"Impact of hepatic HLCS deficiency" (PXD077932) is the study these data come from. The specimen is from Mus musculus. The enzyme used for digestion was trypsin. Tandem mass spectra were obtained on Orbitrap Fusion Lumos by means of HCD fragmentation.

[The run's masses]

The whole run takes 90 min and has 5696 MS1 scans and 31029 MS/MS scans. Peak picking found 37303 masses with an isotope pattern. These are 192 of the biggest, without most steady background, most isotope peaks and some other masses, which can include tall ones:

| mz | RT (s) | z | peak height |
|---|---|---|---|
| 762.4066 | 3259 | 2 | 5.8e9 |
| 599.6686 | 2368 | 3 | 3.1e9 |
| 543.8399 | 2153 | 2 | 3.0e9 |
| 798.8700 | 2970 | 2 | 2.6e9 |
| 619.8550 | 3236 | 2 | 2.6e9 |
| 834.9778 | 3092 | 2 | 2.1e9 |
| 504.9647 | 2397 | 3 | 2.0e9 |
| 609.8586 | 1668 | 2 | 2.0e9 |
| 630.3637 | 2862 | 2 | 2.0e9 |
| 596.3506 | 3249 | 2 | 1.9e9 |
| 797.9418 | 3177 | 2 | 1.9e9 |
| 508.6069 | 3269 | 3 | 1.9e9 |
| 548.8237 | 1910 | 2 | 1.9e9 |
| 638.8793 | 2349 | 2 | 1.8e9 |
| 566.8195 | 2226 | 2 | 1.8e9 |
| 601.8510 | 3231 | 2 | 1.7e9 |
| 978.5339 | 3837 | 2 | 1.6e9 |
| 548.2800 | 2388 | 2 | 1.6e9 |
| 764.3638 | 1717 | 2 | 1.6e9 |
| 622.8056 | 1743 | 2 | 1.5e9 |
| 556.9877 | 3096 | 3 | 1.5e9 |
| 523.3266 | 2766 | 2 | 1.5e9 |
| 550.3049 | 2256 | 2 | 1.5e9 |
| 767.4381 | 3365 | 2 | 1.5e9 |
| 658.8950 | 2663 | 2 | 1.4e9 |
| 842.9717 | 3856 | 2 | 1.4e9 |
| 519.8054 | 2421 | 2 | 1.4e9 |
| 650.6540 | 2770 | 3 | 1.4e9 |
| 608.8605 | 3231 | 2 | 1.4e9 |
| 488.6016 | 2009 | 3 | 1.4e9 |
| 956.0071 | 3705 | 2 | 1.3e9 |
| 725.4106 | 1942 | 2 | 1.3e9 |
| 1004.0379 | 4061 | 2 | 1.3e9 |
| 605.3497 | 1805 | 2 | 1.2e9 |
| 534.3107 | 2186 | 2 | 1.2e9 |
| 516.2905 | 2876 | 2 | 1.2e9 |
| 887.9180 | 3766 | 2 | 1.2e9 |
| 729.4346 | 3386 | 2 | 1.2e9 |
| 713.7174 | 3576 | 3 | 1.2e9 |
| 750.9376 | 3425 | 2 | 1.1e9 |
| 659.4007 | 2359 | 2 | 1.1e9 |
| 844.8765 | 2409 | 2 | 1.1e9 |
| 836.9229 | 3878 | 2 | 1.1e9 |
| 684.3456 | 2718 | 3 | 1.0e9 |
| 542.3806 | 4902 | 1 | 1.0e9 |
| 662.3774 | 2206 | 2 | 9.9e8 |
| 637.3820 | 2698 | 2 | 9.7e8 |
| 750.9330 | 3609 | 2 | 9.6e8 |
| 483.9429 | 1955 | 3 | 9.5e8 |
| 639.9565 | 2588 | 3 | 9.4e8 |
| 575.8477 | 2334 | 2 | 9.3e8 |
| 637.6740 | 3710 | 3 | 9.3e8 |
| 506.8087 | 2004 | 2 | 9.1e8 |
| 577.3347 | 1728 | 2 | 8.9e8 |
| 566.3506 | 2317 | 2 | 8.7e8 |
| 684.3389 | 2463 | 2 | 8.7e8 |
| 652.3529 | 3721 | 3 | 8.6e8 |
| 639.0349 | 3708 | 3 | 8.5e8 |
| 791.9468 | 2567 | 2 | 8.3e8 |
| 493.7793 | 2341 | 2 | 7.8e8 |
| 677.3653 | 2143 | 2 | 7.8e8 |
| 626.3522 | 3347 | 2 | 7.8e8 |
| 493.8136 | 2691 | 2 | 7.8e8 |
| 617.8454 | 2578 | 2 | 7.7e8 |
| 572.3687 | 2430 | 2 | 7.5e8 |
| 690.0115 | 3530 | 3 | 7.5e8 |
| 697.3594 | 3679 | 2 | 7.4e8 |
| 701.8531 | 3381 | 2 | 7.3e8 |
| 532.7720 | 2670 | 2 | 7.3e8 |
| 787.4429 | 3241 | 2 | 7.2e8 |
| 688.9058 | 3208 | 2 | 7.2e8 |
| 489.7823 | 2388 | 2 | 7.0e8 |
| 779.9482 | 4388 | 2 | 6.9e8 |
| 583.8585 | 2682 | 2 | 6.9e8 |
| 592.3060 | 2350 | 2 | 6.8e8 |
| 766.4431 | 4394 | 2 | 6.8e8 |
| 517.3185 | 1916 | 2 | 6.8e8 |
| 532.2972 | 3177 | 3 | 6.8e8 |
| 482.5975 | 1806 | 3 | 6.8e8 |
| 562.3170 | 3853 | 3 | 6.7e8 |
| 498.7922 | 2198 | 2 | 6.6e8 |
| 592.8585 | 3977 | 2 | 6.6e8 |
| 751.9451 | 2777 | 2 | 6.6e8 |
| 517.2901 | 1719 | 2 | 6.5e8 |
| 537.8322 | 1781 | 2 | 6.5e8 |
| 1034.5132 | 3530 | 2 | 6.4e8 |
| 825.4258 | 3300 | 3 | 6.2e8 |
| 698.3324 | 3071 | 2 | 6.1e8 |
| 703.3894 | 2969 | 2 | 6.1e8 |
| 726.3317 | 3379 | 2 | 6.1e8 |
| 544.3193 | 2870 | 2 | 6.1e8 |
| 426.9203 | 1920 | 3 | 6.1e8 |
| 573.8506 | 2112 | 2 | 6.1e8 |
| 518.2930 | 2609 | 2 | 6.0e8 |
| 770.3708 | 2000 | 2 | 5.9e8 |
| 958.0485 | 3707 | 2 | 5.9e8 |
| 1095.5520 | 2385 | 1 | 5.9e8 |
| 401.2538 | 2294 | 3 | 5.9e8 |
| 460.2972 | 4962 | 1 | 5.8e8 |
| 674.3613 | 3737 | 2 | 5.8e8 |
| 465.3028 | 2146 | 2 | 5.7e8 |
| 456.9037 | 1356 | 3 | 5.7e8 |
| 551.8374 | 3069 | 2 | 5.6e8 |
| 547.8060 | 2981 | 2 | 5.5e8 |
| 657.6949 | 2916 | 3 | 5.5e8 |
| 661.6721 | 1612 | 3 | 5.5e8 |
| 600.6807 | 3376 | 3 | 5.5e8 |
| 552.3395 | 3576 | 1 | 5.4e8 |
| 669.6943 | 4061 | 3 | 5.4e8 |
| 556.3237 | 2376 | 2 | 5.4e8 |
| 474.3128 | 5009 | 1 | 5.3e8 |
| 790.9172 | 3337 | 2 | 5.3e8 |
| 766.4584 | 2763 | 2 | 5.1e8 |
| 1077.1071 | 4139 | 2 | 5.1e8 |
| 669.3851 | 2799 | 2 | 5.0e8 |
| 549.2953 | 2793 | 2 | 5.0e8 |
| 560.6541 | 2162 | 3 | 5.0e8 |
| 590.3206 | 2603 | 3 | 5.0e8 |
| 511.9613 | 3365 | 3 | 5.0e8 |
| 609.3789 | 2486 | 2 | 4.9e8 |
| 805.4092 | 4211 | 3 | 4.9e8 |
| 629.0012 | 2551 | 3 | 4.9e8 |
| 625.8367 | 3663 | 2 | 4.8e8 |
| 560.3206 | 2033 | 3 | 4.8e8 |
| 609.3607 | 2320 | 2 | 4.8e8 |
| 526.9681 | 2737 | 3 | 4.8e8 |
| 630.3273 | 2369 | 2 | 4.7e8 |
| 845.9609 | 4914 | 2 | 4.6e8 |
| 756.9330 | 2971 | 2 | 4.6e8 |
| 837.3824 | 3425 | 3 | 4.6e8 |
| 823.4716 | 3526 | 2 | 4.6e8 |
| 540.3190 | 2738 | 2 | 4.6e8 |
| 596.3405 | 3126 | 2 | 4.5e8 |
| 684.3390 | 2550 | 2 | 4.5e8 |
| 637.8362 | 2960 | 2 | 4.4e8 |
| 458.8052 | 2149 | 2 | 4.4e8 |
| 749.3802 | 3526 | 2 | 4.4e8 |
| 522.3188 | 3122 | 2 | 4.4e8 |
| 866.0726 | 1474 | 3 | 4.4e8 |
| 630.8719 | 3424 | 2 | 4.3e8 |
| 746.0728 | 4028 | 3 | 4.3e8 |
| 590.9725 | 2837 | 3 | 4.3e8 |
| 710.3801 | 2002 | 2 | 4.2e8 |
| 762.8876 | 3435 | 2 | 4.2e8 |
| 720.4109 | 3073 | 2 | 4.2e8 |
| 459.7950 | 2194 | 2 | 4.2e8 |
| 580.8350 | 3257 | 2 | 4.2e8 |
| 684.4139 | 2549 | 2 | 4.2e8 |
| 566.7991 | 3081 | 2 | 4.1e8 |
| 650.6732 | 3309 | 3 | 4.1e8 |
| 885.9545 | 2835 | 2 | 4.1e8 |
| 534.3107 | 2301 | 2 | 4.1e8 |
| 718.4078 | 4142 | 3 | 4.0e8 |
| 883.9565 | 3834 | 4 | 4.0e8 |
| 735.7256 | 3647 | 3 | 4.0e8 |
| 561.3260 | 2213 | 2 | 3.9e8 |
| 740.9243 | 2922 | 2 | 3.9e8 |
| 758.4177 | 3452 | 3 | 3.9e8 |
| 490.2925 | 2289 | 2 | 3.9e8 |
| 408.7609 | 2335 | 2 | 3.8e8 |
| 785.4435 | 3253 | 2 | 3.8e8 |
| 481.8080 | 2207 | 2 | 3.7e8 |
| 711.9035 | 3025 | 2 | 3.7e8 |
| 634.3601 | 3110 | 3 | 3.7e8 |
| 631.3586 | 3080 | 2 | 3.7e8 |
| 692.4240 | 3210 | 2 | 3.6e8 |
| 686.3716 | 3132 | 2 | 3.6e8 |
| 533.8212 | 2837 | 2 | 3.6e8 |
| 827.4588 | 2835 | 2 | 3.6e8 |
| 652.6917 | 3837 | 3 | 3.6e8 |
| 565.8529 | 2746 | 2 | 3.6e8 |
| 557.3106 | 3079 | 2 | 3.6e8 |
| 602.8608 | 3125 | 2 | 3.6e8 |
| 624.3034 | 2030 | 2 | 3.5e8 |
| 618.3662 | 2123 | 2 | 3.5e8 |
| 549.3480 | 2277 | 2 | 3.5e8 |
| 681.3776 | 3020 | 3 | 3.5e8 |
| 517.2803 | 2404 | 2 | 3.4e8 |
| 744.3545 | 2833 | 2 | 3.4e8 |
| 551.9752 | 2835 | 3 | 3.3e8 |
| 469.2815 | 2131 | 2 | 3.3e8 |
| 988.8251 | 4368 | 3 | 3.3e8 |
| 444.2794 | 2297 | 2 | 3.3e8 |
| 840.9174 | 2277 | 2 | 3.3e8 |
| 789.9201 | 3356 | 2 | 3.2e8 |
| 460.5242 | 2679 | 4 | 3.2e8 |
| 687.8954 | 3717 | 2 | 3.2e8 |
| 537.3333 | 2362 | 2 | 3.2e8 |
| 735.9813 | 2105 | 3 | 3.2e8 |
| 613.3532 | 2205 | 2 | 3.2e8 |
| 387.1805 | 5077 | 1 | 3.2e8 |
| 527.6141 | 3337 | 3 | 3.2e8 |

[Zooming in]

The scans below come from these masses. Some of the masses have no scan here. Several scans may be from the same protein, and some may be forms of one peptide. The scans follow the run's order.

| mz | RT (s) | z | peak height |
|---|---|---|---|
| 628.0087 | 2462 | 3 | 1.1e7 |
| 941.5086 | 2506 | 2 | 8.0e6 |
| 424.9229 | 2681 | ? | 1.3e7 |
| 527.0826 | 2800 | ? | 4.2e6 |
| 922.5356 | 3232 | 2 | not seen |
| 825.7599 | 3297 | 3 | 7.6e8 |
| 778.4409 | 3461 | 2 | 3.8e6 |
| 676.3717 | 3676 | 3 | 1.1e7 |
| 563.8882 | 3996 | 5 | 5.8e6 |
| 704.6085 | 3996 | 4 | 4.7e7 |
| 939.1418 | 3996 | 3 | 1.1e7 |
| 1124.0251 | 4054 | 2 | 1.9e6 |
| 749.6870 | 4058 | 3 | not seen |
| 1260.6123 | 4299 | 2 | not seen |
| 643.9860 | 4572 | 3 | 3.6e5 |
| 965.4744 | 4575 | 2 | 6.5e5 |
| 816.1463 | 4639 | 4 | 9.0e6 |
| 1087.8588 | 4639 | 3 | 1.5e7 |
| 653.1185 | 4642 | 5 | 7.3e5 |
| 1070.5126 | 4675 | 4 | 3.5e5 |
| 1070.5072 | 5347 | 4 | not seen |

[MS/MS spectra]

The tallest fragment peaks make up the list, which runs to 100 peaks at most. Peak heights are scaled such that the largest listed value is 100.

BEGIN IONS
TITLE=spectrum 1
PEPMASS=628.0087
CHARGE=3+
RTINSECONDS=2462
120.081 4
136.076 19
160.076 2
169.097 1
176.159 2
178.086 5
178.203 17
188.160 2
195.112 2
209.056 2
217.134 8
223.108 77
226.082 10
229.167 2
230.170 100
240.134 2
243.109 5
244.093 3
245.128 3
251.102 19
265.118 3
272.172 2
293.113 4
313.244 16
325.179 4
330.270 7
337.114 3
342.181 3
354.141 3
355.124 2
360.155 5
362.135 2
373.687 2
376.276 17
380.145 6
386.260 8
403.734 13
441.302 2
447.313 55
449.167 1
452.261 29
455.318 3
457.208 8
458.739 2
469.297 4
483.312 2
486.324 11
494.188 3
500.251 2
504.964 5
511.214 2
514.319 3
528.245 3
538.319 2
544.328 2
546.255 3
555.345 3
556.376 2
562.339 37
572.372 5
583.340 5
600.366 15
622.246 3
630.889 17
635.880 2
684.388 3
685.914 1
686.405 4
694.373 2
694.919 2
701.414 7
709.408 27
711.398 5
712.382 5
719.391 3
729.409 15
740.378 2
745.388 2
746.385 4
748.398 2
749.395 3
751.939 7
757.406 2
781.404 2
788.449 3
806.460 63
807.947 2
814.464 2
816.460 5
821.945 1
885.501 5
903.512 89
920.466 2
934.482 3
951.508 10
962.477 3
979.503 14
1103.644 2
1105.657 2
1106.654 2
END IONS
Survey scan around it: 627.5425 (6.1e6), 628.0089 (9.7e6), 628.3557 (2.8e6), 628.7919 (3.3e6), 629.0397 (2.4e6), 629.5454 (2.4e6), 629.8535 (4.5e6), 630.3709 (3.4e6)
Peptide candidates:
1) SYENQK(+229.16)PPFDAK(+229.16) (prob. 0.99)
From: NADPH--cytochrome P450 reductase (Por, P37040)
Peak assignments: 120.081 is imm. F | 136.076 is imm. Y | 195.112 is internal PP | 217.134 is internal PF-CO | 223.108 is a2+ | 226.082 is internal EN-H2O | 230.170 is whole tag | 243.109 is internal NQ | 244.093 is internal EN | 245.128 is internal PF | 251.102 is b2+ | 265.118 is internal YE-CO | 293.113 is internal YE | 342.181 is internal PPF | 360.155 is internal PFD | 362.135 is b3-H2O+ | 376.276 is y1+ | 380.145 is b3+ | 403.734 is y5++ | 447.313 is y2+ | 452.261 is y6++ | 455.318 is internal K(+229.16)P | 457.208 is internal PPFD | 486.324 is internal QK(+229.16) | 494.188 is b4+ | 528.245 is internal PPFDA | 544.328 is y3-H2O+ | 562.339 is y3+ | 600.366 is internal NQK(+229.16) | 622.246 is b5+ | 630.889 is y7++ | 685.914 is y8-H2O++ | 686.405 is y8-NH3++ | 694.919 is y8++ | 709.408 is y4+ | 729.409 is internal ENQK(+229.16) | 751.939 is y9++ | 788.449 is y5-H2O+ | 806.460 is y5+ | 807.947 is y10-NH3++ | 816.460 is y10++ | 885.501 is y6-H2O+ | 903.512 is y6+ | 951.508 is a6+ | 962.477 is b6-NH3+ | 979.503 is b6+

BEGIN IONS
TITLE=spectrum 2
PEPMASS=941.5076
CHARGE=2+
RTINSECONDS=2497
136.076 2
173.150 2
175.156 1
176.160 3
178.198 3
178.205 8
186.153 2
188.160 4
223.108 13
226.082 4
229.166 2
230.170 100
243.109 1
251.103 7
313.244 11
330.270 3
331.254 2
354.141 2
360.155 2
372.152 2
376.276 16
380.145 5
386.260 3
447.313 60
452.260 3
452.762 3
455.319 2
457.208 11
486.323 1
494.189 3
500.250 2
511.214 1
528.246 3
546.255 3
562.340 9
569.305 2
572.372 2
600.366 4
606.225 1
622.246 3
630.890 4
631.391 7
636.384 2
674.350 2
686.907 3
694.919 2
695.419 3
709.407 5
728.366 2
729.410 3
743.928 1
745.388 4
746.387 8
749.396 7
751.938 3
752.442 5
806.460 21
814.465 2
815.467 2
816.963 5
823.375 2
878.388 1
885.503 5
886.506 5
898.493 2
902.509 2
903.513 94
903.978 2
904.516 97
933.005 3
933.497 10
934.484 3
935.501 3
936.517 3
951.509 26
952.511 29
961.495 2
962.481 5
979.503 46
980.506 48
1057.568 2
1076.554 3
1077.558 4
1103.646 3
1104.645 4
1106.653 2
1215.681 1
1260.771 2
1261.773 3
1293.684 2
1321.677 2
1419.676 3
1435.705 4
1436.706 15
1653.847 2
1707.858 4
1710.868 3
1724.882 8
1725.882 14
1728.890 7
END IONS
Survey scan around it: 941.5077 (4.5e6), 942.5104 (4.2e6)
Same neutral mass as scan 1, in a different charge state. Shared peaks include scan 1's y3+, y4+, y5+, y6+, y6++, y7++, y8++ and y9++.
Peptide candidates:
1) SYENQK(+229.16)PPFDAK(+229.16) (prob. 0.99)
From: NADPH--cytochrome P450 reductase (Por, P37040)
Peak assignments: 136.076 is imm. Y | 223.108 is a2+ | 230.170 is whole tag | 251.103 is b2+ | 354.141 is internal ENQ-H2O | 360.155 is internal PFD | 372.152 is internal ENQ | 376.276 is y1+ | 380.145 is b3+ | 447.313 is y2+ | 452.260 is y6++ | 452.762 is y6++ isotope | 457.208 is internal PPFD | 494.189 is b4+ | 528.246 is internal PPFDA | 562.340 is y3+ | 600.366 is internal NQK(+229.16) | 622.246 is b5+ | 630.890 is y7++ | 631.391 is y7++ isotope | 694.919 is y8++ | 709.407 is y4+ | 729.410 is internal ENQK(+229.16) | 751.938 is y9++ | 806.460 is y5+ | 885.503 is y6-H2O+ | 886.506 is y6-H2O+ isotope | 903.513 is y6+ | 904.516 is y6+ isotope | 951.509 is a6+ | 952.511 is a6+ isotope | 961.495 is b6-H2O+ | 962.481 is b6-NH3+ | 979.503 is b6+ | 980.506 is b6+ isotope | 1076.554 is b7+ | 1077.558 is b7+ isotope | 1260.771 is y7+ | 1435.705 is b10+

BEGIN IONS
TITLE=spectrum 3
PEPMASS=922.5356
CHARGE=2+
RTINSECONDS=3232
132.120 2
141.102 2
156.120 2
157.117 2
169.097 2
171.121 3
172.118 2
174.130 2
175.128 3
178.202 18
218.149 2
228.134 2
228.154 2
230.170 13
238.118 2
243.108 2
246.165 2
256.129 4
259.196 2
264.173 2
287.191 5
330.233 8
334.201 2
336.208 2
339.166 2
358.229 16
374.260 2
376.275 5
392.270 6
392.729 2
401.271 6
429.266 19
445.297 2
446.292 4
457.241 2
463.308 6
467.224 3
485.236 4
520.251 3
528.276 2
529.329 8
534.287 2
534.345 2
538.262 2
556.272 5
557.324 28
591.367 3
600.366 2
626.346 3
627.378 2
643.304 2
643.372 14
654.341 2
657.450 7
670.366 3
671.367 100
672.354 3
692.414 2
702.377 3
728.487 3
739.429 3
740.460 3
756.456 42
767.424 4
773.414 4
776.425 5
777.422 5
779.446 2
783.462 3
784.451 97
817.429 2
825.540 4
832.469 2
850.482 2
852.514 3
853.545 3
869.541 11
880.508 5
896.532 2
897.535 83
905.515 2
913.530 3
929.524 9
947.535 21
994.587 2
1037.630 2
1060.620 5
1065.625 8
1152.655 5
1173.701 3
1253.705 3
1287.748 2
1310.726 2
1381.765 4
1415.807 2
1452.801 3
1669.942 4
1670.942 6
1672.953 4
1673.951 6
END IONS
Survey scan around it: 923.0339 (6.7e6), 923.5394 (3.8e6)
Peptide candidates: not identified

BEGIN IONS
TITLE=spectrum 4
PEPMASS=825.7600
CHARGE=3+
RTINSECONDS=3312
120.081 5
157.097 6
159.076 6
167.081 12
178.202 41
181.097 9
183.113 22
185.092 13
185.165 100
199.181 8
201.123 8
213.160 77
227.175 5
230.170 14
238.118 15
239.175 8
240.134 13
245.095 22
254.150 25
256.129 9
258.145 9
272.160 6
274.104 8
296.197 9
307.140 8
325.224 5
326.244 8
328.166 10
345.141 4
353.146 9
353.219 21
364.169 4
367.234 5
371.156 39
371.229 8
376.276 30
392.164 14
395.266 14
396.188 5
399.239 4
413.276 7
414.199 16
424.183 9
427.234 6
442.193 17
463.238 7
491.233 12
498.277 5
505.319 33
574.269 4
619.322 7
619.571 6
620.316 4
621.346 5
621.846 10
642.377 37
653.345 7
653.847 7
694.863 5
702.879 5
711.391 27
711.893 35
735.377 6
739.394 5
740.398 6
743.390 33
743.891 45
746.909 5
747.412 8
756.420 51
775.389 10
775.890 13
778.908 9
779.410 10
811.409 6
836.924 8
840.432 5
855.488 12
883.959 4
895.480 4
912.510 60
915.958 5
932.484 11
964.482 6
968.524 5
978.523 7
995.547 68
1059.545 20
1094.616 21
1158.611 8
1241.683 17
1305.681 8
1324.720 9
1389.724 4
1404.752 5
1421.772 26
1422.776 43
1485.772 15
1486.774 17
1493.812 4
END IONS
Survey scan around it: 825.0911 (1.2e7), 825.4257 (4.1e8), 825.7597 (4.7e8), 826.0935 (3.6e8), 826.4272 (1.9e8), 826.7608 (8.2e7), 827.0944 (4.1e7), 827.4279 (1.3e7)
Peptide candidates:
1) (+229.16)-ISAPSADAPMFVM(+15.99)GVNHEK(+229.16) (prob. 0.90)
From: Glyceraldehyde-3-phosphate dehydrogenase (Gapdh, P16858)
Peak assignments: 120.081 is imm. F | 230.170 is whole tag | 376.276 is y1+ | 505.319 is y2+ | 621.346 is y9-CH4SO++ | 642.377 is y3+ | 653.345 is y9++ | 653.847 is y9++ isotope | 739.394 is y4-NH3+ | 756.420 is y4+ | 855.488 is y5+ | 895.480 is y6-NH3+ | 912.510 is y6+ | 995.547 is y7-CH4SO+ | 1059.545 is y7+ | 1094.616 is y8-CH4SO+ | 1158.611 is y8+ | 1241.683 is y9-CH4SO+ | 1305.681 is y9+

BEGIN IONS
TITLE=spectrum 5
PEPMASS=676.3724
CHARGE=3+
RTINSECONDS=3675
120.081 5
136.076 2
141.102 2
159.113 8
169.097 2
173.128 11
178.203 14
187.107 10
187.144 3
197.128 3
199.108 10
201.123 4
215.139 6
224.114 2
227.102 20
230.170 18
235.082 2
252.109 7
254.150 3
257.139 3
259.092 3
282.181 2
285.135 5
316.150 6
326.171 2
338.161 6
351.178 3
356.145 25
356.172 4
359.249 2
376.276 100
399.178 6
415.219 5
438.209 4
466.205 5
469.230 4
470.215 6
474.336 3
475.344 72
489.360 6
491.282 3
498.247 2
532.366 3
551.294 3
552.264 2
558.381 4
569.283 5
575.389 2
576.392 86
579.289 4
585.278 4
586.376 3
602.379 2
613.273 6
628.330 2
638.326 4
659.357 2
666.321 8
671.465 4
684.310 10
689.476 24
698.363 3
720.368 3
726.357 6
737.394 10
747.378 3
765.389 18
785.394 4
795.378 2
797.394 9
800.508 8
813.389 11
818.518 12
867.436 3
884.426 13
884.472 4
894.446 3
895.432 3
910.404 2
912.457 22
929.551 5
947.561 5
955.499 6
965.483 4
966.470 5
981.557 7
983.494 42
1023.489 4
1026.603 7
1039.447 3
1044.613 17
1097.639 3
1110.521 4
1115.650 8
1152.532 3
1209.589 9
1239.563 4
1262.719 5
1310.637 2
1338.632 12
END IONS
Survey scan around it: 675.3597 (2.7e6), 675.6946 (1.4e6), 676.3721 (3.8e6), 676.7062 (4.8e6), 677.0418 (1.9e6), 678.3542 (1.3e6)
Peptide candidates:
1) VSLDVNHFAPEELTVK(+229.16) (prob. 0.99)
From: Heat shock protein beta-1 (Hspb1, P14602)
Peak assignments: 120.081 is imm. F | 159.113 is a2+ | 169.097 is b2-H2O+ | 173.128 is internal SL-CO | 187.107 is b2+ | 187.144 is internal LT-CO | 197.128 is internal LT-H2O | 199.108 is internal PE-CO | 201.123 is internal SL | 215.139 is internal LT | 224.114 is internal NH-CO | 227.102 is internal PE | 230.170 is whole tag | 252.109 is internal NH | 257.139 is internal HF-CO | 259.092 is internal EE | 282.181 is b3-H2O+ | 285.135 is internal HF | 316.150 is internal SLD | 351.178 is internal VNH | 356.145 is internal PEE | 356.172 is internal HFA | 359.249 is y1-NH3+ | 376.276 is y1+ | 399.178 is internal NHF | 415.219 is b4+ | 466.205 is internal DVNH | 469.230 is internal PEEL | 470.215 is internal NHFA | 475.344 is y2+ | 498.247 is internal VNHF | 558.381 is y3-H2O+ | 576.392 is y3+ | 628.330 is b6+ | 671.465 is y4-H2O+ | 689.476 is y4+ | 726.357 is b13++ | 737.394 is a7+ | 747.378 is b7-H2O+ | 765.389 is b7+ | 800.508 is y5-H2O+ | 818.518 is y5+ | 894.446 is b8-H2O+ | 895.432 is b8-NH3+ | 912.457 is b8+ | 929.551 is y6-H2O+ | 947.561 is y6+ | 955.499 is a9+ | 965.483 is b9-H2O+ | 966.470 is b9-NH3+ | 983.494 is b9+ | 1026.603 is y7-H2O+ | 1044.613 is y7+ | 1097.639 is y8-H2O+ | 1115.650 is y8+ | 1209.589 is b11+ | 1262.719 is y9+ | 1310.637 is a12+ | 1338.632 is b12+

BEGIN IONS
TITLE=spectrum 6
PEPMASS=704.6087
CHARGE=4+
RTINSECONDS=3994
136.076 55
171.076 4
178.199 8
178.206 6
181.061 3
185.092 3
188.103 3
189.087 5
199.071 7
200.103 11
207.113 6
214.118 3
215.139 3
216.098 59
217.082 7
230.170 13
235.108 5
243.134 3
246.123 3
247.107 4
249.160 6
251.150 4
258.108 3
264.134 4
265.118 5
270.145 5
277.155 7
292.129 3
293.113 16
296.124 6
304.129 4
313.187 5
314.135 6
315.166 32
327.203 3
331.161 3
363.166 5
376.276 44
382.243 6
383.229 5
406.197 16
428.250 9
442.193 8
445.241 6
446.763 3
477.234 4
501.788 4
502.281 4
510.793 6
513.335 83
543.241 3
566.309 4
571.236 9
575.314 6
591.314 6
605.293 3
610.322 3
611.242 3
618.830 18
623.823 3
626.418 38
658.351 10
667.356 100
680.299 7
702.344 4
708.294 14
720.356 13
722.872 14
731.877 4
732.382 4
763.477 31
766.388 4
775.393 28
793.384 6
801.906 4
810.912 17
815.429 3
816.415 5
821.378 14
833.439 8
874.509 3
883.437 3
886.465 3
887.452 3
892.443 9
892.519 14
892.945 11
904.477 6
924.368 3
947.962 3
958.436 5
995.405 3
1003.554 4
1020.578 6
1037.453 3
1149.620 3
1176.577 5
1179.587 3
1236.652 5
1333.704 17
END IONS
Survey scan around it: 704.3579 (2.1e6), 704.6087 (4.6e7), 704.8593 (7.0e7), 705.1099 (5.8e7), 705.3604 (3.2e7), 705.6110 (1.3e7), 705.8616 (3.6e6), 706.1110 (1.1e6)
Peptide candidates:
1) TNVLYELAQYASEPSEQEHLHK(+229.16) (prob. 0.99)
From: NADPH--cytochrome P450 reductase (Por, P37040)
Peak assignments: 136.076 is imm. Y | 185.092 is internal PS | 188.103 is a2+ | 189.087 is internal SE-CO | 199.071 is b2-NH3+ | 200.103 is internal AQ | 207.113 is internal YA-CO | 214.118 is internal NV | 215.139 is internal EL-CO | 216.098 is b2+ | 217.082 is internal SE | 230.170 is whole tag | 235.108 is internal YA | 243.134 is internal EL | 249.160 is internal LY-CO | 251.150 is internal HL | 258.108 is internal EQ | 264.134 is internal QY-CO | 265.118 is internal YE-CO | 277.155 is internal LY | 292.129 is internal QY | 293.113 is internal YE | 296.124 is internal SEP-H2O | 313.187 is internal LAQ | 314.135 is internal SEP | 315.166 is b3+ | 327.203 is internal NVL | 363.166 is internal AQY | 376.276 is y1+ | 382.243 is y4++ | 406.197 is internal LYE | 428.250 is b4+ | 442.193 is internal PSEQ | 445.241 is y9+++ | 446.763 is y5++ | 477.234 is internal YELA | 501.788 is y6-H2O++ | 502.281 is y6-NH3++ | 510.793 is y6++ | 513.335 is y2+ | 566.309 is y7-H2O++ | 571.236 is internal PSEQE | 575.314 is y7++ | 591.314 is b5+ | 610.322 is y8-NH3++ | 618.830 is y8++ | 626.418 is y3+ | 658.351 is y9-H2O++ | 667.356 is y9++ | 702.344 is b6-H2O+ | 708.294 is internal PSEQEH | 720.356 is b6+ | 722.872 is y10-H2O++ | 731.877 is y10++ | 732.382 is y10++ isotope | 763.477 is y4+ | 766.388 is y11-H2O++ | 775.393 is y11++ | 801.906 is y12-H2O++ | 810.912 is y12++ | 815.429 is b7-H2O+ | 816.415 is b7-NH3+ | 833.439 is b7+ | 874.509 is y5-H2O+ | 883.437 is y13-H2O++ | 886.465 is b8-H2O+ | 887.452 is b8-NH3+ | 892.443 is y13++ | 892.519 is y5+ | 892.945 is y13++ isotope | 904.477 is b8+ | 947.962 is y14-NH3++ | 1003.554 is y6-NH3+ | 1020.578 is y6+ | 1149.620 is y7+ | 1236.652 is y8+ | 1333.704 is y9+

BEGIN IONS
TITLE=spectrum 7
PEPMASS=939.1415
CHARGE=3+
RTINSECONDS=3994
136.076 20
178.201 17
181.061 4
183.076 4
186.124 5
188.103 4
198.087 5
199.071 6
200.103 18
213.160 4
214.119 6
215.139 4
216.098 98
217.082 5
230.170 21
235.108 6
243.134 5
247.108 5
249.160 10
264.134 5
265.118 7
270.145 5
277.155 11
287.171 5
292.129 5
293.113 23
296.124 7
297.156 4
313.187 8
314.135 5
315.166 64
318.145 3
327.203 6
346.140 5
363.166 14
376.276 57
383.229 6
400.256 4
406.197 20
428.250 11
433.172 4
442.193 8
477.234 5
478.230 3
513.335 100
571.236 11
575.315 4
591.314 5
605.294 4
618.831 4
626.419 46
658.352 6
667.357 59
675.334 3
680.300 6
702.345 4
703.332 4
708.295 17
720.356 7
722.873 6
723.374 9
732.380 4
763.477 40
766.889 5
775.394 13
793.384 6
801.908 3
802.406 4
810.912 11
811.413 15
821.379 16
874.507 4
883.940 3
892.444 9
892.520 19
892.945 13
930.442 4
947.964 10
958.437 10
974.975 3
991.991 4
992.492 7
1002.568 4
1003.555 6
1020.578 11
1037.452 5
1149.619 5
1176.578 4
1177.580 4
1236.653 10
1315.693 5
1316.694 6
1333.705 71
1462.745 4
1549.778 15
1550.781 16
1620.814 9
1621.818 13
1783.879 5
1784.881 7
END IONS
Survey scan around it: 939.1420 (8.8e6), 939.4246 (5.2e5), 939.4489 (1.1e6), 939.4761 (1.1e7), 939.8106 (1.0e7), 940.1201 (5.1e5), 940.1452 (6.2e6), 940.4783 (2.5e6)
Same neutral mass as scan 6, at another charge and at about the same time. Shared peaks include scan 6's y7++, y8+, y8++, y9+, y9++, y11++, y12++ and y13++.
Peptide candidates:
1) TNVLYELAQYASEPSEQEHLHK(+229.16) (prob. 0.99)
From: NADPH--cytochrome P450 reductase (Por, P37040)
Peak assignments: 136.076 is imm. Y | 186.124 is internal NV-CO | 188.103 is a2+ | 198.087 is b2-H2O+ | 199.071 is b2-NH3+ | 200.103 is internal AQ | 213.160 is internal VL | 214.119 is internal NV | 215.139 is internal EL-CO | 216.098 is b2+ | 217.082 is internal SE | 230.170 is whole tag | 235.108 is internal YA | 243.134 is internal EL | 249.160 is internal LY-CO | 264.134 is internal QY-CO | 265.118 is internal YE-CO | 277.155 is internal LY | 287.171 is a3+ | 292.129 is internal QY | 293.113 is internal YE | 296.124 is internal SEP-H2O | 297.156 is b3-H2O+ | 313.187 is internal LAQ | 314.135 is internal SEP | 315.166 is b3+ | 327.203 is internal NVL | 363.166 is internal AQY | 376.276 is y1+ | 400.256 is a4+ | 406.197 is internal LYE | 428.250 is b4+ | 442.193 is internal PSEQ | 477.234 is internal YELA | 513.335 is y2+ | 571.236 is internal PSEQE | 575.315 is y7++ | 591.314 is b5+ | 618.831 is y8++ | 626.419 is y3+ | 658.352 is y9-H2O++ | 667.357 is y9++ | 702.345 is b6-H2O+ | 703.332 is b6-NH3+ | 708.295 is internal PSEQEH | 720.356 is b6+ | 722.873 is y10-H2O++ | 723.374 is y10-H2O++ isotope | 763.477 is y4+ | 775.394 is y11++ | 801.908 is y12-H2O++ | 802.406 is y12-NH3++ | 810.912 is y12++ | 811.413 is y12++ isotope | 874.507 is y5-H2O+ | 892.444 is y13++ | 892.520 is y5+ | 892.945 is y13++ isotope | 947.964 is y14-NH3++ | 991.991 is y15++ | 992.492 is y15++ isotope | 1002.568 is y6-H2O+ | 1003.555 is y6-NH3+ | 1020.578 is y6+ | 1149.619 is y7+ | 1177.580 is b10-H2O+ | 1236.653 is y8+ | 1315.693 is y9-H2O+ | 1316.694 is y9-H2O+ isotope | 1333.705 is y9+ | 1462.745 is y10+ | 1549.778 is y11+ | 1550.781 is y11+ isotope | 1620.814 is y12+ | 1621.818 is y12+ isotope | 1783.879 is y13+ | 1784.881 is y13+ isotope

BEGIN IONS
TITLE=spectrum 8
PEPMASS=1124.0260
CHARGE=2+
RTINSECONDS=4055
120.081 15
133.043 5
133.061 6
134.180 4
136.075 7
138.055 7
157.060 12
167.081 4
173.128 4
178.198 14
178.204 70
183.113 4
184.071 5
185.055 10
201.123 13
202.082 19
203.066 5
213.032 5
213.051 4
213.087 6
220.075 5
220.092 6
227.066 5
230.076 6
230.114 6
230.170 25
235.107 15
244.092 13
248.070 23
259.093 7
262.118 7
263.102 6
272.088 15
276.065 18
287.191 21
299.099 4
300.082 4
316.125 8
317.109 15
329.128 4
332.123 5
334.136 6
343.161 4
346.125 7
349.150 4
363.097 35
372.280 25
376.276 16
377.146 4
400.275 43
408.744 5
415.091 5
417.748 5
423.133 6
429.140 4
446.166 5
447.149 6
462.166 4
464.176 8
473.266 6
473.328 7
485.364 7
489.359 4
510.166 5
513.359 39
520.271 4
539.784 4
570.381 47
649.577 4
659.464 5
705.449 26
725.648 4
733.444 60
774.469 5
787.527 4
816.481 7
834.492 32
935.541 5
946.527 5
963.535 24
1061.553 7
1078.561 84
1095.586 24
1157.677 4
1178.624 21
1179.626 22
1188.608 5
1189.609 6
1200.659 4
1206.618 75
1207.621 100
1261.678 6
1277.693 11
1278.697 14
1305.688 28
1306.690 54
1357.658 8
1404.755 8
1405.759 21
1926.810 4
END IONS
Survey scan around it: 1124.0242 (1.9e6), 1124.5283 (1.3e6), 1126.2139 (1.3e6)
Peptide candidates:
1) (+229.16)-GILGYTEDQVVSC(+57.02)DFNSN (prob. 0.99)
From: Glyceraldehyde-3-phosphate dehydrogenase (Gapdh, P16858)
Peak assignments: 120.081 is imm. F | 133.043 is imm. C(cam) | 133.061 is y1+ | 136.075 is imm. Y | 202.082 is y2-H2O+ | 203.066 is y2-NH3+ | 220.075 is internal SC(+57.02)-CO | 220.092 is y2+ | 230.170 is whole tag | 235.107 is internal DF-CO | 244.092 is internal DQ | 248.070 is internal SC(+57.02) | 262.118 is internal FN | 263.102 is internal DF | 276.065 is internal C(+57.02)D | 287.191 is b1+ | 316.125 is y3-H2O+ | 317.109 is y3-NH3+ | 334.136 is y3+ | 343.161 is internal DQV | 346.125 is internal TED | 349.150 is internal FNS | 363.097 is internal SC(+57.02)D | 372.280 is a2+ | 377.146 is internal DFN | 400.275 is b2+ | 423.133 is internal C(+57.02)DF | 462.166 is internal VSC(+57.02)D | 464.176 is y4-NH3+ | 485.364 is a3+ | 510.166 is internal SC(+57.02)DF | 513.359 is b3+ | 570.381 is b4+ | 705.449 is a5+ | 733.444 is b5+ | 816.481 is b6-H2O+ | 834.492 is b6+ | 935.541 is a7+ | 963.535 is b7+ | 1078.561 is b8+ | 1178.624 is a9+ | 1179.626 is a9+ isotope | 1188.608 is b9-H2O+ | 1189.609 is b9-H2O+ isotope | 1206.618 is b9+ | 1207.621 is b9+ isotope | 1277.693 is a10+ | 1278.697 is a10+ isotope | 1305.688 is b10+ | 1404.755 is b11+

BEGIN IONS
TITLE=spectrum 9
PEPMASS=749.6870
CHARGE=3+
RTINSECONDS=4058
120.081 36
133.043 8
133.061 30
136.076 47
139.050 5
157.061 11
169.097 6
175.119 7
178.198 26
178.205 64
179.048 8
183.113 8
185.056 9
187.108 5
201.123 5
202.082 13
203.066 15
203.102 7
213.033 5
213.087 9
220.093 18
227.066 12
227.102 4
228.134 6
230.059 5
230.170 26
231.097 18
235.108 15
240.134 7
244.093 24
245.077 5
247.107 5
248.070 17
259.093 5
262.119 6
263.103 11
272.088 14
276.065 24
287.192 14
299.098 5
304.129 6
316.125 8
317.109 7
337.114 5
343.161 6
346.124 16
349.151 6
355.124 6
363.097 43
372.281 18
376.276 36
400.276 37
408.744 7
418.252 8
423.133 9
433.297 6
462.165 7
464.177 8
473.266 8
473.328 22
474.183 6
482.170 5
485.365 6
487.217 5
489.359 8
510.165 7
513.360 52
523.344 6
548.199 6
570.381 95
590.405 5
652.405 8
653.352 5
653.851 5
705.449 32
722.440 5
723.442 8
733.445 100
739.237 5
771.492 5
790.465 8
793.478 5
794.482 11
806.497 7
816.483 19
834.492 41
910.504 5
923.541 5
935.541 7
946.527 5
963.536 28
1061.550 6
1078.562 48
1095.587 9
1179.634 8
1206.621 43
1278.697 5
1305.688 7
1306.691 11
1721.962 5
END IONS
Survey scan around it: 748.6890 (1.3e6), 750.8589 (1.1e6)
The same neutral mass as scan 8, at another charge and at about the same time. Shared peaks include scan 8's b5+, b6+, b7+, b8+, b9+, b10+, y1+ and y2+.
Peptide candidates:
1) (+229.16)-GILGYTEDQVVSC(+57.02)DFNSN (prob. 0.99)
From: Glyceraldehyde-3-phosphate dehydrogenase (Gapdh, P16858)
Peak assignments: 120.081 is imm. F | 133.043 is imm. C(cam) | 133.061 is y1+ | 136.076 is imm. Y | 169.097 is internal VS-H2O | 187.108 is internal VS | 202.082 is y2-H2O+ | 203.066 is y2-NH3+ | 203.102 is internal TE-CO | 213.087 is internal TE-H2O | 220.093 is y2+ | 227.066 is internal ED-H2O | 228.134 is internal QV | 230.059 is internal SC(+57.02)-H2O | 230.170 is whole tag | 231.097 is internal TE | 235.108 is internal DF-CO | 244.093 is internal DQ | 245.077 is internal ED | 248.070 is internal SC(+57.02) | 262.119 is internal FN | 263.103 is internal DF | 276.065 is internal C(+57.02)D | 287.192 is b1+ | 316.125 is y3-H2O+ | 317.109 is y3-NH3+ | 343.161 is internal DQV | 346.124 is internal TED | 349.151 is internal FNS | 363.097 is internal SC(+57.02)D | 372.281 is a2+ | 400.276 is b2+ | 423.133 is internal C(+57.02)DF | 462.165 is internal VSC(+57.02)D | 464.177 is y4-NH3+ | 474.183 is internal TEDQ | 485.365 is a3+ | 510.165 is internal SC(+57.02)DF | 513.360 is b3+ | 570.381 is b4+ | 705.449 is a5+ | 733.445 is b5+ | 739.237 is y6-NH3+ | 806.497 is a6+ | 816.483 is b6-H2O+ | 834.492 is b6+ | 935.541 is a7+ | 963.536 is b7+ | 1078.562 is b8+ | 1206.621 is b9+ | 1305.688 is b10+ | 1306.691 is b10+ isotope

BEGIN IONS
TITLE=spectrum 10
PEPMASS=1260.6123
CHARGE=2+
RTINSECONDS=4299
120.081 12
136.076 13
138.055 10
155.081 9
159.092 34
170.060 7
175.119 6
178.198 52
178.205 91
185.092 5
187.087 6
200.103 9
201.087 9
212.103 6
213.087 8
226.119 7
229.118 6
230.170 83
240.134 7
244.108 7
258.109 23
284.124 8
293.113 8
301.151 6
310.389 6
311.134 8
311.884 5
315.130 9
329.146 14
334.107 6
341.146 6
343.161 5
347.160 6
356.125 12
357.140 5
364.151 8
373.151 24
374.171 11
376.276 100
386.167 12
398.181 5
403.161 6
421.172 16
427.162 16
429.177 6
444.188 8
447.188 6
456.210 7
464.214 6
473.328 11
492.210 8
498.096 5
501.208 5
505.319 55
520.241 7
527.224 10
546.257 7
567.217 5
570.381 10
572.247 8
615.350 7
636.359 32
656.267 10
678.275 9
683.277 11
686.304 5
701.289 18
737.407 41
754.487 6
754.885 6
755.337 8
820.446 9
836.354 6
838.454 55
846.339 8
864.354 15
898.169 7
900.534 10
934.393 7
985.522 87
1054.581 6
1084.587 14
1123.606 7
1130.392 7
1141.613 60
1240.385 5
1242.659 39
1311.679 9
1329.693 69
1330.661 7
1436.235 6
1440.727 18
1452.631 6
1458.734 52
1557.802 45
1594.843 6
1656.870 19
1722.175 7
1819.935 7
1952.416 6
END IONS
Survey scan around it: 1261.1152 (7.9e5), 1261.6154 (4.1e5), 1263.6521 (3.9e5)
Peptide candidates:
1) WGEAGAEYVVESTGVFTTMEK(+229.16) (prob. 0.99)
From: Glyceraldehyde-3-phosphate dehydrogenase (Gapdh, P16858)
Peak assignments: 120.081 is imm. F | 136.076 is imm. Y | 159.092 is imm. W | 200.103 is internal AGA | 201.087 is internal EA | 229.118 is internal VE | 230.170 is whole tag | 244.108 is b2+ | 258.109 is internal GEA | 293.113 is internal EY | 315.130 is internal GEAG | 329.146 is internal EAGA | 364.151 is internal AEY | 373.151 is b3+ | 376.276 is y1+ | 421.172 is internal GAEY | 444.188 is b4+ | 501.208 is b5+ | 505.319 is y2+ | 572.247 is b6+ | 636.359 is y3+ | 683.277 is b7-H2O+ | 701.289 is b7+ | 737.407 is y4+ | 820.446 is y5-H2O+ | 836.354 is a8+ | 838.454 is y5+ | 846.339 is b8-H2O+ | 864.354 is b8+ | 985.522 is y6+ | 1084.587 is y7+ | 1123.606 is y8-H2O+ | 1141.613 is y8+ | 1242.659 is y9+ | 1311.679 is y10-H2O+ | 1329.693 is y10+ | 1440.727 is y11-H2O+ | 1458.734 is y11+ | 1557.802 is y12+ | 1656.870 is y13+ | 1819.935 is y14+

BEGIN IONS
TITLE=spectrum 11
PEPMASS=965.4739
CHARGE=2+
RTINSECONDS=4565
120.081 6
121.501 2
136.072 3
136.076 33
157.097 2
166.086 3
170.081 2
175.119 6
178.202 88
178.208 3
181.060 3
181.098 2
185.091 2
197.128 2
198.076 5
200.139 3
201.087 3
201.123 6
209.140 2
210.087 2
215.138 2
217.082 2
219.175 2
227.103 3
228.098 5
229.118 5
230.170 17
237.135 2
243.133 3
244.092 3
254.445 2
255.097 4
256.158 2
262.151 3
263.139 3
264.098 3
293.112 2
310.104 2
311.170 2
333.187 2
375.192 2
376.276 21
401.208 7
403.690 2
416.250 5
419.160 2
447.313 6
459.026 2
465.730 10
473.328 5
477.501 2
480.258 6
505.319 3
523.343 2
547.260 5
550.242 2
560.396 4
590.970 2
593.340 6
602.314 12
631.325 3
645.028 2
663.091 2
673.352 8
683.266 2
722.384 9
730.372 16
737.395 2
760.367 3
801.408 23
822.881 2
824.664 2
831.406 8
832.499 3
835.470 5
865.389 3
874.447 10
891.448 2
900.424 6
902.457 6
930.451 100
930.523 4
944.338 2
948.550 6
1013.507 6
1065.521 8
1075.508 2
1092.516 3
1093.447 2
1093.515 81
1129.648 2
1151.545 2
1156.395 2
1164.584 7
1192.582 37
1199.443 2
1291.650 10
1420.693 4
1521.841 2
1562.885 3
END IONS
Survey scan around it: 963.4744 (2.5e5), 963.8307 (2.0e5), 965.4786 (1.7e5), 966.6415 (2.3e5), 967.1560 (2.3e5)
Peptide candidates:
1) (+229.16)-WGEAGAEYVVESTGVF (prob. 0.99)
From: Glyceraldehyde-3-phosphate dehydrogenase (Gapdh, P16858)
Peak assignments: 120.081 is imm. F | 136.076 is imm. Y | 157.097 is internal GV | 166.086 is y1+ | 201.087 is internal EA | 201.123 is internal VE-CO | 217.082 is internal ES | 229.118 is internal VE | 230.170 is whole tag | 263.139 is internal YV | 293.112 is internal EY | 416.250 is b1+ | 602.314 is b3+ | 673.352 is b4+ | 730.372 is b5+ | 801.408 is b6+ | 902.457 is a7+ | 930.451 is b7+ | 1065.521 is a8+ | 1075.508 is b8-H2O+ | 1093.515 is b8+ | 1164.584 is a9+ | 1192.582 is b9+ | 1291.650 is b10+ | 1420.693 is b11+

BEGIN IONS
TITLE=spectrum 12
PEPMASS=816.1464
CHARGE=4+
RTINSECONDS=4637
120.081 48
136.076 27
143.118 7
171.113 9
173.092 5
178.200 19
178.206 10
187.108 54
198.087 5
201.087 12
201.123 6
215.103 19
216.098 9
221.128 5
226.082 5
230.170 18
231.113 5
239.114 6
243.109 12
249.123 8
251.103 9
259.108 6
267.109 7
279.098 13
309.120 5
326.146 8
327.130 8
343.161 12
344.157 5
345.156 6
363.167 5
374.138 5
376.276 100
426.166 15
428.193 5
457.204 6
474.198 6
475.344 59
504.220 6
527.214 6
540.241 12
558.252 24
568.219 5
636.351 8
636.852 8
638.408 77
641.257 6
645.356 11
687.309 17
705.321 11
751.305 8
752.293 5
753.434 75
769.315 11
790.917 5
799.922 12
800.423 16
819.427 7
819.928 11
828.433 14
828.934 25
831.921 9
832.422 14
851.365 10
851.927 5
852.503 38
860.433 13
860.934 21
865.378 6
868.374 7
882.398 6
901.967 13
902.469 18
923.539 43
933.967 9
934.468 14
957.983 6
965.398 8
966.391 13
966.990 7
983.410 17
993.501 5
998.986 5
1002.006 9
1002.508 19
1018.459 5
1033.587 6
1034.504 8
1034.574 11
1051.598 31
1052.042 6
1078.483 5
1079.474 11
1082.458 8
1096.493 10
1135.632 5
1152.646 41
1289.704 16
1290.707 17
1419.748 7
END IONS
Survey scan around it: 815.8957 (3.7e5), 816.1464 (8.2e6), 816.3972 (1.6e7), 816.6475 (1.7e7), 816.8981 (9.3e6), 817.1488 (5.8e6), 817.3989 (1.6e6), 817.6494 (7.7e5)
Peptide candidates:
1) DVQNTFYDIVAEFGPM(+15.99)EHTQAVDYVK(+229.16) (prob. 0.95)
From: NADPH--cytochrome P450 reductase (Por, P37040)
Peak assignments: 120.081 is imm. F | 136.076 is imm. Y | 143.118 is internal VA-CO | 171.113 is internal VA | 173.092 is internal AE-CO | 187.108 is a2+ | 198.087 is internal NT-H2O | 201.087 is internal AE | 215.103 is b2+ | 216.098 is internal NT | 221.128 is internal TF-CO | 230.170 is whole tag | 231.113 is internal TF-H2O | 239.114 is internal HT | 243.109 is internal QN | 249.123 is internal TF | 251.103 is internal YD-CO | 267.109 is internal EH | 279.098 is internal YD | 326.146 is internal QNT-H2O | 343.161 is b3+ | 344.157 is internal QNT | 345.156 is internal NTF-H2O | 363.167 is internal NTF | 374.138 is internal PM(+15.99)E | 376.276 is y1+ | 426.166 is internal FYD | 457.204 is b4+ | 475.344 is y2+ | 527.214 is internal TFYD | 540.241 is b5-H2O+ | 558.252 is b5+ | 636.351 is y9-H2O++ | 636.852 is y9-H2O++ isotope | 638.408 is y3+ | 645.356 is y9++ | 687.309 is b6-H2O+ | 705.321 is b6+ | 753.434 is y4+ | 799.922 is y12-CH4SO++ | 800.423 is y12-CH4SO++ isotope | 828.433 is y13-CH4SO++ | 828.934 is y13-CH4SO++ isotope | 831.921 is y12++ | 832.422 is y12++ isotope | 851.365 is b7-NH3+ | 851.927 is y13-NH3++ | 852.503 is y5+ | 860.433 is y13++ | 860.934 is y13++ isotope | 901.967 is y14-CH4SO++ | 902.469 is y14-CH4SO++ isotope | 923.539 is y6+ | 933.967 is y14++ | 934.468 is y14++ isotope | 965.398 is b8-H2O+ | 966.391 is b8-NH3+ | 983.410 is b8+ | 1033.587 is y7-H2O+ | 1034.574 is y7-NH3+ | 1051.598 is y7+ | 1078.483 is b9-H2O+ | 1079.474 is b9-NH3+ | 1096.493 is b9+ | 1152.646 is y8+ | 1289.704 is y9+ | 1290.707 is y9+ isotope

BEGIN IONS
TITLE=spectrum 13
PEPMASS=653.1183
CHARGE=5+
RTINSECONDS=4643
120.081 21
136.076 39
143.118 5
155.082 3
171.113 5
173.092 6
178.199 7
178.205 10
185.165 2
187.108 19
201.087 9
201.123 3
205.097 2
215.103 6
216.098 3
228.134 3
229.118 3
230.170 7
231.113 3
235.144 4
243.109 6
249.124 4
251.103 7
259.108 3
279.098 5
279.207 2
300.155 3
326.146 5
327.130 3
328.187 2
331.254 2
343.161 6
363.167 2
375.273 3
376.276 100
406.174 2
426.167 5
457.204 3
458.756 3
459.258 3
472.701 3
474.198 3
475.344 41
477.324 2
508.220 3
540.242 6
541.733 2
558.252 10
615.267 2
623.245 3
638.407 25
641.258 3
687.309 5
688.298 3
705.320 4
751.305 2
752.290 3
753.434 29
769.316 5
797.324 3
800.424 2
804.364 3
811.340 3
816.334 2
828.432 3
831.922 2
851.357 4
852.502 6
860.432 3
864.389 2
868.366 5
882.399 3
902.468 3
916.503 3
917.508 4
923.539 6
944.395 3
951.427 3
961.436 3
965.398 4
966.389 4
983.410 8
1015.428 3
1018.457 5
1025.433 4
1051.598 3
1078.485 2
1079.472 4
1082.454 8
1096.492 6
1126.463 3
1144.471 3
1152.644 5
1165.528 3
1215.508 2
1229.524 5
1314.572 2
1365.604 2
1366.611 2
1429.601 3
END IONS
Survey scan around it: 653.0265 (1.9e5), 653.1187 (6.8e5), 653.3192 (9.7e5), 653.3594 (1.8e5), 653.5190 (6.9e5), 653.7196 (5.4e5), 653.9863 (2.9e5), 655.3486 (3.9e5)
The same neutral mass as scan 12, in a different charge state and at about the same time. Recurring here: scan 12's y3+, y4+, y5+, y6+, y7+, y8+, y12++ and y13++.
Peptide candidates:
1) DVQNTFYDIVAEFGPM(+15.99)EHTQAVDYVK(+229.16) (prob. 0.95)
From: NADPH--cytochrome P450 reductase (Por, P37040)
Peak assignments: 120.081 is imm. F | 136.076 is imm. Y | 143.118 is internal VA-CO | 155.082 is internal GP | 171.113 is internal VA | 173.092 is internal AE-CO | 187.108 is a2+ | 201.087 is internal AE | 201.123 is internal DI-CO | 205.097 is internal FG | 215.103 is b2+ | 216.098 is internal NT | 228.134 is internal VQ | 229.118 is internal DI | 230.170 is whole tag | 231.113 is internal TF-H2O | 243.109 is internal QN | 249.124 is internal TF | 251.103 is internal YD-CO | 279.098 is internal YD | 300.155 is internal VAE | 328.187 is internal DIV | 343.161 is b3+ | 363.167 is internal NTF | 376.276 is y1+ | 426.167 is internal FYD | 457.204 is b4+ | 475.344 is y2+ | 540.242 is b5-H2O+ | 558.252 is b5+ | 638.407 is y3+ | 687.309 is b6-H2O+ | 688.298 is b6-NH3+ | 705.320 is b6+ | 753.434 is y4+ | 828.432 is y13-CH4SO++ | 831.922 is y12++ | 851.357 is b7-NH3+ | 852.502 is y5+ | 860.432 is y13++ | 923.539 is y6+ | 965.398 is b8-H2O+ | 966.389 is b8-NH3+ | 983.410 is b8+ | 1051.598 is y7+ | 1078.485 is b9-H2O+ | 1079.472 is b9-NH3+ | 1096.492 is b9+ | 1152.644 is y8+

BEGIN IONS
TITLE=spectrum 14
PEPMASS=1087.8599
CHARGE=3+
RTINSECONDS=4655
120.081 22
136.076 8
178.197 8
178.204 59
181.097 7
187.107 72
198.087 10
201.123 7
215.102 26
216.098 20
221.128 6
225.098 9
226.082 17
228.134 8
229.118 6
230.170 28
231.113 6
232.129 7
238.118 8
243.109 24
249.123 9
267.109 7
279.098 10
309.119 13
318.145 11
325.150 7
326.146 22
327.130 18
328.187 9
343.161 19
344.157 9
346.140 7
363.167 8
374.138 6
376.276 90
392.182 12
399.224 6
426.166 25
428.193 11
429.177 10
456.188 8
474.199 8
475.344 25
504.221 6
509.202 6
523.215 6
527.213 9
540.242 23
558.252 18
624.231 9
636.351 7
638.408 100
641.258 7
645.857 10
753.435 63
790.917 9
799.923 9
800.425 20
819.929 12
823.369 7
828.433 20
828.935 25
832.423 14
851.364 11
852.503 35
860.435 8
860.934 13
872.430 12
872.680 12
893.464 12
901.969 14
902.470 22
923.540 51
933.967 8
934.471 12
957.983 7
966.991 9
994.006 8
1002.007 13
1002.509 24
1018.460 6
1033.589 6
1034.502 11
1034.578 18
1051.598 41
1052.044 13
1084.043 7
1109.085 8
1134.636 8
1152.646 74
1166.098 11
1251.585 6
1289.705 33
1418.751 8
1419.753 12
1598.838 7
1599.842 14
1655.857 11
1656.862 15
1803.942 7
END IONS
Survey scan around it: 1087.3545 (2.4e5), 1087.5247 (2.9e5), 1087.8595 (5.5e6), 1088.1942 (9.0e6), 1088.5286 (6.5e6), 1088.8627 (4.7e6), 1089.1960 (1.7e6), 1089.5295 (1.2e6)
Same neutral mass as scan 12, at another charge and at about the same time. Recurring here: scan 12's y4+, y5+, y6+, y7+, y8+, y9+, y13++ and y14++.
Peptide candidates:
1) DVQNTFYDIVAEFGPM(+15.99)EHTQAVDYVK(+229.16) (prob. 0.95)
From: NADPH--cytochrome P450 reductase (Por, P37040)
Peak assignments: 120.081 is imm. F | 136.076 is imm. Y | 187.107 is a2+ | 198.087 is internal NT-H2O | 201.123 is internal DI-CO | 215.102 is b2+ | 216.098 is internal NT | 221.128 is internal TF-CO | 228.134 is internal VQ | 229.118 is internal DI | 230.170 is whole tag | 231.113 is internal TF-H2O | 243.109 is internal QN | 249.123 is internal TF | 267.109 is internal EH | 279.098 is internal YD | 325.150 is b3-H2O+ | 326.146 is internal QNT-H2O | 328.187 is internal DIV | 343.161 is b3+ | 344.157 is internal QNT | 363.167 is internal NTF | 374.138 is internal PM(+15.99)E | 376.276 is y1+ | 392.182 is internal YDI | 399.224 is internal DIVA | 426.166 is internal FYD | 475.344 is y2+ | 527.213 is internal TFYD | 540.242 is b5-H2O+ | 558.252 is b5+ | 636.351 is y9-H2O++ | 638.408 is y3+ | 753.435 is y4+ | 828.433 is y13-CH4SO++ | 828.935 is y13-CH4SO++ isotope | 851.364 is b7-NH3+ | 852.503 is y5+ | 860.435 is y13++ | 860.934 is y13++ isotope | 901.969 is y14-CH4SO++ | 902.470 is y14-CH4SO++ isotope | 923.540 is y6+ | 933.967 is y14++ | 934.471 is y14++ isotope | 1033.589 is y7-H2O+ | 1034.578 is y7-NH3+ | 1051.598 is y7+ | 1134.636 is y8-H2O+ | 1152.646 is y8+ | 1289.705 is y9+ | 1418.751 is y10+ | 1419.753 is y10+ isotope | 1598.838 is y12-CH4SO+ | 1655.857 is y13-CH4SO+ | 1656.862 is y13-CH4SO+ isotope

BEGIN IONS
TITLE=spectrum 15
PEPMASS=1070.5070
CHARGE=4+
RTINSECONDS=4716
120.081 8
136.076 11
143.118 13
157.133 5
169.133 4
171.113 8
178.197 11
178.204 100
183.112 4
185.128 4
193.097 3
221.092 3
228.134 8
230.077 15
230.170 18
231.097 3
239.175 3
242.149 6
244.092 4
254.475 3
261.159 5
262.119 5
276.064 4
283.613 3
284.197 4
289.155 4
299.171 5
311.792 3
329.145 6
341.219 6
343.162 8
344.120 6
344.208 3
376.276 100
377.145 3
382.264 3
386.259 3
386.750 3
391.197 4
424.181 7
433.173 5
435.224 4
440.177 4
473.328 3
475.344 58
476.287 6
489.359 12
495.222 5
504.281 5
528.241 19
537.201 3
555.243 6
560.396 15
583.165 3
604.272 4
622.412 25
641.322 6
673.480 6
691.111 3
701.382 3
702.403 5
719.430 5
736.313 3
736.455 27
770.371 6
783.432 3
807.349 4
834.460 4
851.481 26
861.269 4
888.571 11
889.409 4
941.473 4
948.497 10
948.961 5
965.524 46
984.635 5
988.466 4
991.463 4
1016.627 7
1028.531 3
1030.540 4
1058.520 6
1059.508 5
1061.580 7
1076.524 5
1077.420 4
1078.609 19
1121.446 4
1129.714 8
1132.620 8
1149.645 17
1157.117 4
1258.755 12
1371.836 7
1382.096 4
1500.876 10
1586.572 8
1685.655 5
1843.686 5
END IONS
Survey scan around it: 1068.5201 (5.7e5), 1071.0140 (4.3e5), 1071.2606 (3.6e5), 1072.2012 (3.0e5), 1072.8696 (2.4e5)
Peptide candidates:
1) GILGYTEDQVVSC(+57.02)DFNSNSHSSTFDAGAGIALNDNFVK(+229.16) (prob. 0.90)
From: Glyceraldehyde-3-phosphate dehydrogenase (Gapdh, P16858)
Peak assignments: 120.081 is imm. F | 136.076 is imm. Y | 143.118 is a2+ | 157.133 is internal IA-CO | 171.113 is b2+ | 185.128 is internal IA | 193.097 is internal GY-CO | 221.092 is internal GY | 228.134 is internal QV | 230.077 is internal ND | 230.170 is whole tag | 231.097 is internal TE | 242.149 is internal AGI | 244.092 is internal DQ | 262.119 is internal FN | 276.064 is internal C(+57.02)D | 284.197 is b3+ | 299.171 is internal ALN | 341.219 is b4+ | 343.162 is internal DQV | 344.120 is internal NDN | 376.276 is y1+ | 377.145 is internal DFN | 435.224 is internal LGYT | 475.344 is y2+ | 476.287 is a5+ | 504.281 is b5+ | 622.412 is y3+ | 719.430 is y4-NH3+ | 736.455 is y4+ | 834.460 is y5-NH3+ | 851.481 is y5+ | 948.497 is y6-NH3+ | 965.524 is y6+ | 1028.531 is y18++ | 1058.520 is b10-H2O+ | 1061.580 is y7-NH3+ | 1076.524 is b10+ | 1078.609 is y7+ | 1132.620 is y8-NH3+ | 1149.645 is y8+

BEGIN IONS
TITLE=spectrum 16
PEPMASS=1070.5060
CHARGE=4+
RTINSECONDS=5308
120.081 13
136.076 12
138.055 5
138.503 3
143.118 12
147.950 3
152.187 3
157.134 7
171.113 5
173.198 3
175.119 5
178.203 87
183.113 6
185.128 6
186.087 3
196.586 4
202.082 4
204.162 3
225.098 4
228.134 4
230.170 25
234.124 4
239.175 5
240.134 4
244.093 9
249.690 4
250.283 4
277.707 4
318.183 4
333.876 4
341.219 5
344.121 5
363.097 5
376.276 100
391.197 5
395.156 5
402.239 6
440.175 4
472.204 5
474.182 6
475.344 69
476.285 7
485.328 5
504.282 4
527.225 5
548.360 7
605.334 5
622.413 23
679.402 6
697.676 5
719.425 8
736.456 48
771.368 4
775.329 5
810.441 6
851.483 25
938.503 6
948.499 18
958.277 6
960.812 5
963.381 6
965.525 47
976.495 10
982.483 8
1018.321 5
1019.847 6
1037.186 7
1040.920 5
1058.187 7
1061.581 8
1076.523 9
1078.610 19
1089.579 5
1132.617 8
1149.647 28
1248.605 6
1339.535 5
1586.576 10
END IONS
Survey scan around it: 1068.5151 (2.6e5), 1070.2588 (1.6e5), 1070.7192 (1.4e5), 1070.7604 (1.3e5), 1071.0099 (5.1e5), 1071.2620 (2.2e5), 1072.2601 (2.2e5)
The same precursor as scan 15, but 10 min later. Shared peaks include scan 15's y1+, y2+, y3+, y4+, y5+, y6+, y7+ and y8+.
Peptide candidates:
1) GILGYTEDQVVSC(+57.02)DFNSNSHSSTFDAGAGIALNDNFVK(+229.16) (prob. 0.90)
From: Glyceraldehyde-3-phosphate dehydrogenase (Gapdh, P16858)
Peak assignments: 120.081 is imm. F | 136.076 is imm. Y | 143.118 is a2+ | 157.134 is internal IA-CO | 171.113 is b2+ | 185.128 is internal IA | 186.087 is internal GAG | 202.082 is internal NS | 225.098 is internal SH | 228.134 is internal QV | 230.170 is whole tag | 244.093 is internal DQ | 341.219 is b4+ | 344.121 is internal NDN | 363.097 is internal SC(+57.02)D | 376.276 is y1+ | 472.204 is internal EDQV | 474.182 is internal TEDQ | 475.344 is y2+ | 476.285 is a5+ | 504.282 is b5+ | 605.334 is b6+ | 622.413 is y3+ | 719.425 is y4-NH3+ | 736.456 is y4+ | 851.483 is y5+ | 948.499 is y6-NH3+ | 965.525 is y6+ | 976.495 is y17-NH3++ | 1061.581 is y7-NH3+ | 1076.523 is b10+ | 1078.610 is y7+ | 1132.617 is y8-NH3+ | 1149.647 is y8+

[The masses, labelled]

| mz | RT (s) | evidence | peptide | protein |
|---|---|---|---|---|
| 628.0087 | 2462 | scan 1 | SYENQK(+229.16)PPFDAK(+229.16) | Por |
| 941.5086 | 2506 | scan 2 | SYENQK(+229.16)PPFDAK(+229.16) | Por |
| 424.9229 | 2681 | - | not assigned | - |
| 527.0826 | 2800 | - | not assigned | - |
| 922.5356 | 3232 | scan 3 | not assigned | - |
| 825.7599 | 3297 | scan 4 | (+229.16)-ISAPSADAPMFVM(+15.99)GVNHEK(+229.16) | Gapdh |
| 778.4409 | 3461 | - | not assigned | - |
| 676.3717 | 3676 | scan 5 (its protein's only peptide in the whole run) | VSLDVNHFAPEELTVK(+229.16) | Hspb1 (rests on one peptide) |
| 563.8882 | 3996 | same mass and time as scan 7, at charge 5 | TNVLYELAQYASEPSEQEHLHK(+229.16) | Por |
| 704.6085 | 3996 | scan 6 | TNVLYELAQYASEPSEQEHLHK(+229.16) | Por |
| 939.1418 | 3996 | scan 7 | TNVLYELAQYASEPSEQEHLHK(+229.16) | Por |
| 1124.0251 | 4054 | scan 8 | (+229.16)-GILGYTEDQVVSC(+57.02)DFNSN | Gapdh |
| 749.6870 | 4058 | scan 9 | (+229.16)-GILGYTEDQVVSC(+57.02)DFNSN | Gapdh |
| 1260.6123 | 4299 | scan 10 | WGEAGAEYVVESTGVFTTMEK(+229.16) | Gapdh |
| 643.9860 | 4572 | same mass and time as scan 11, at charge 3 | (+229.16)-WGEAGAEYVVESTGVF | Gapdh |
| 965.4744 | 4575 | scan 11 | (+229.16)-WGEAGAEYVVESTGVF | Gapdh |
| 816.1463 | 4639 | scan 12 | DVQNTFYDIVAEFGPM(+15.99)EHTQAVDYVK(+229.16) | Por |
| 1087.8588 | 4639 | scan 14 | DVQNTFYDIVAEFGPM(+15.99)EHTQAVDYVK(+229.16) | Por |
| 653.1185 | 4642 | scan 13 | DVQNTFYDIVAEFGPM(+15.99)EHTQAVDYVK(+229.16) | Por |
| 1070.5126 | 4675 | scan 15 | GILGYTEDQVVSC(+57.02)DFNSNSHSSTFDAGAGIALNDNFVK(+229.16) | Gapdh |
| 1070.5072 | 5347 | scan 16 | GILGYTEDQVVSC(+57.02)DFNSNSHSSTFDAGAGIALNDNFVK(+229.16) | Gapdh |

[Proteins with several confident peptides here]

- Scans 1, 2, 6, 7, 12, 13 and 14: 3 peptides of NADPH--cytochrome P450 reductase (Por, P37040). These scans cover residues 268-279, 383-404 and 639-664 of its 678 residues.
- Scans 4, 8, 9, 10, 11, 15 and 16: 5 peptides of Glyceraldehyde-3-phosphate dehydrogenase (Gapdh, P16858). These scans cover residues 85-105, 119-137 and 270-307 of its 333 residues.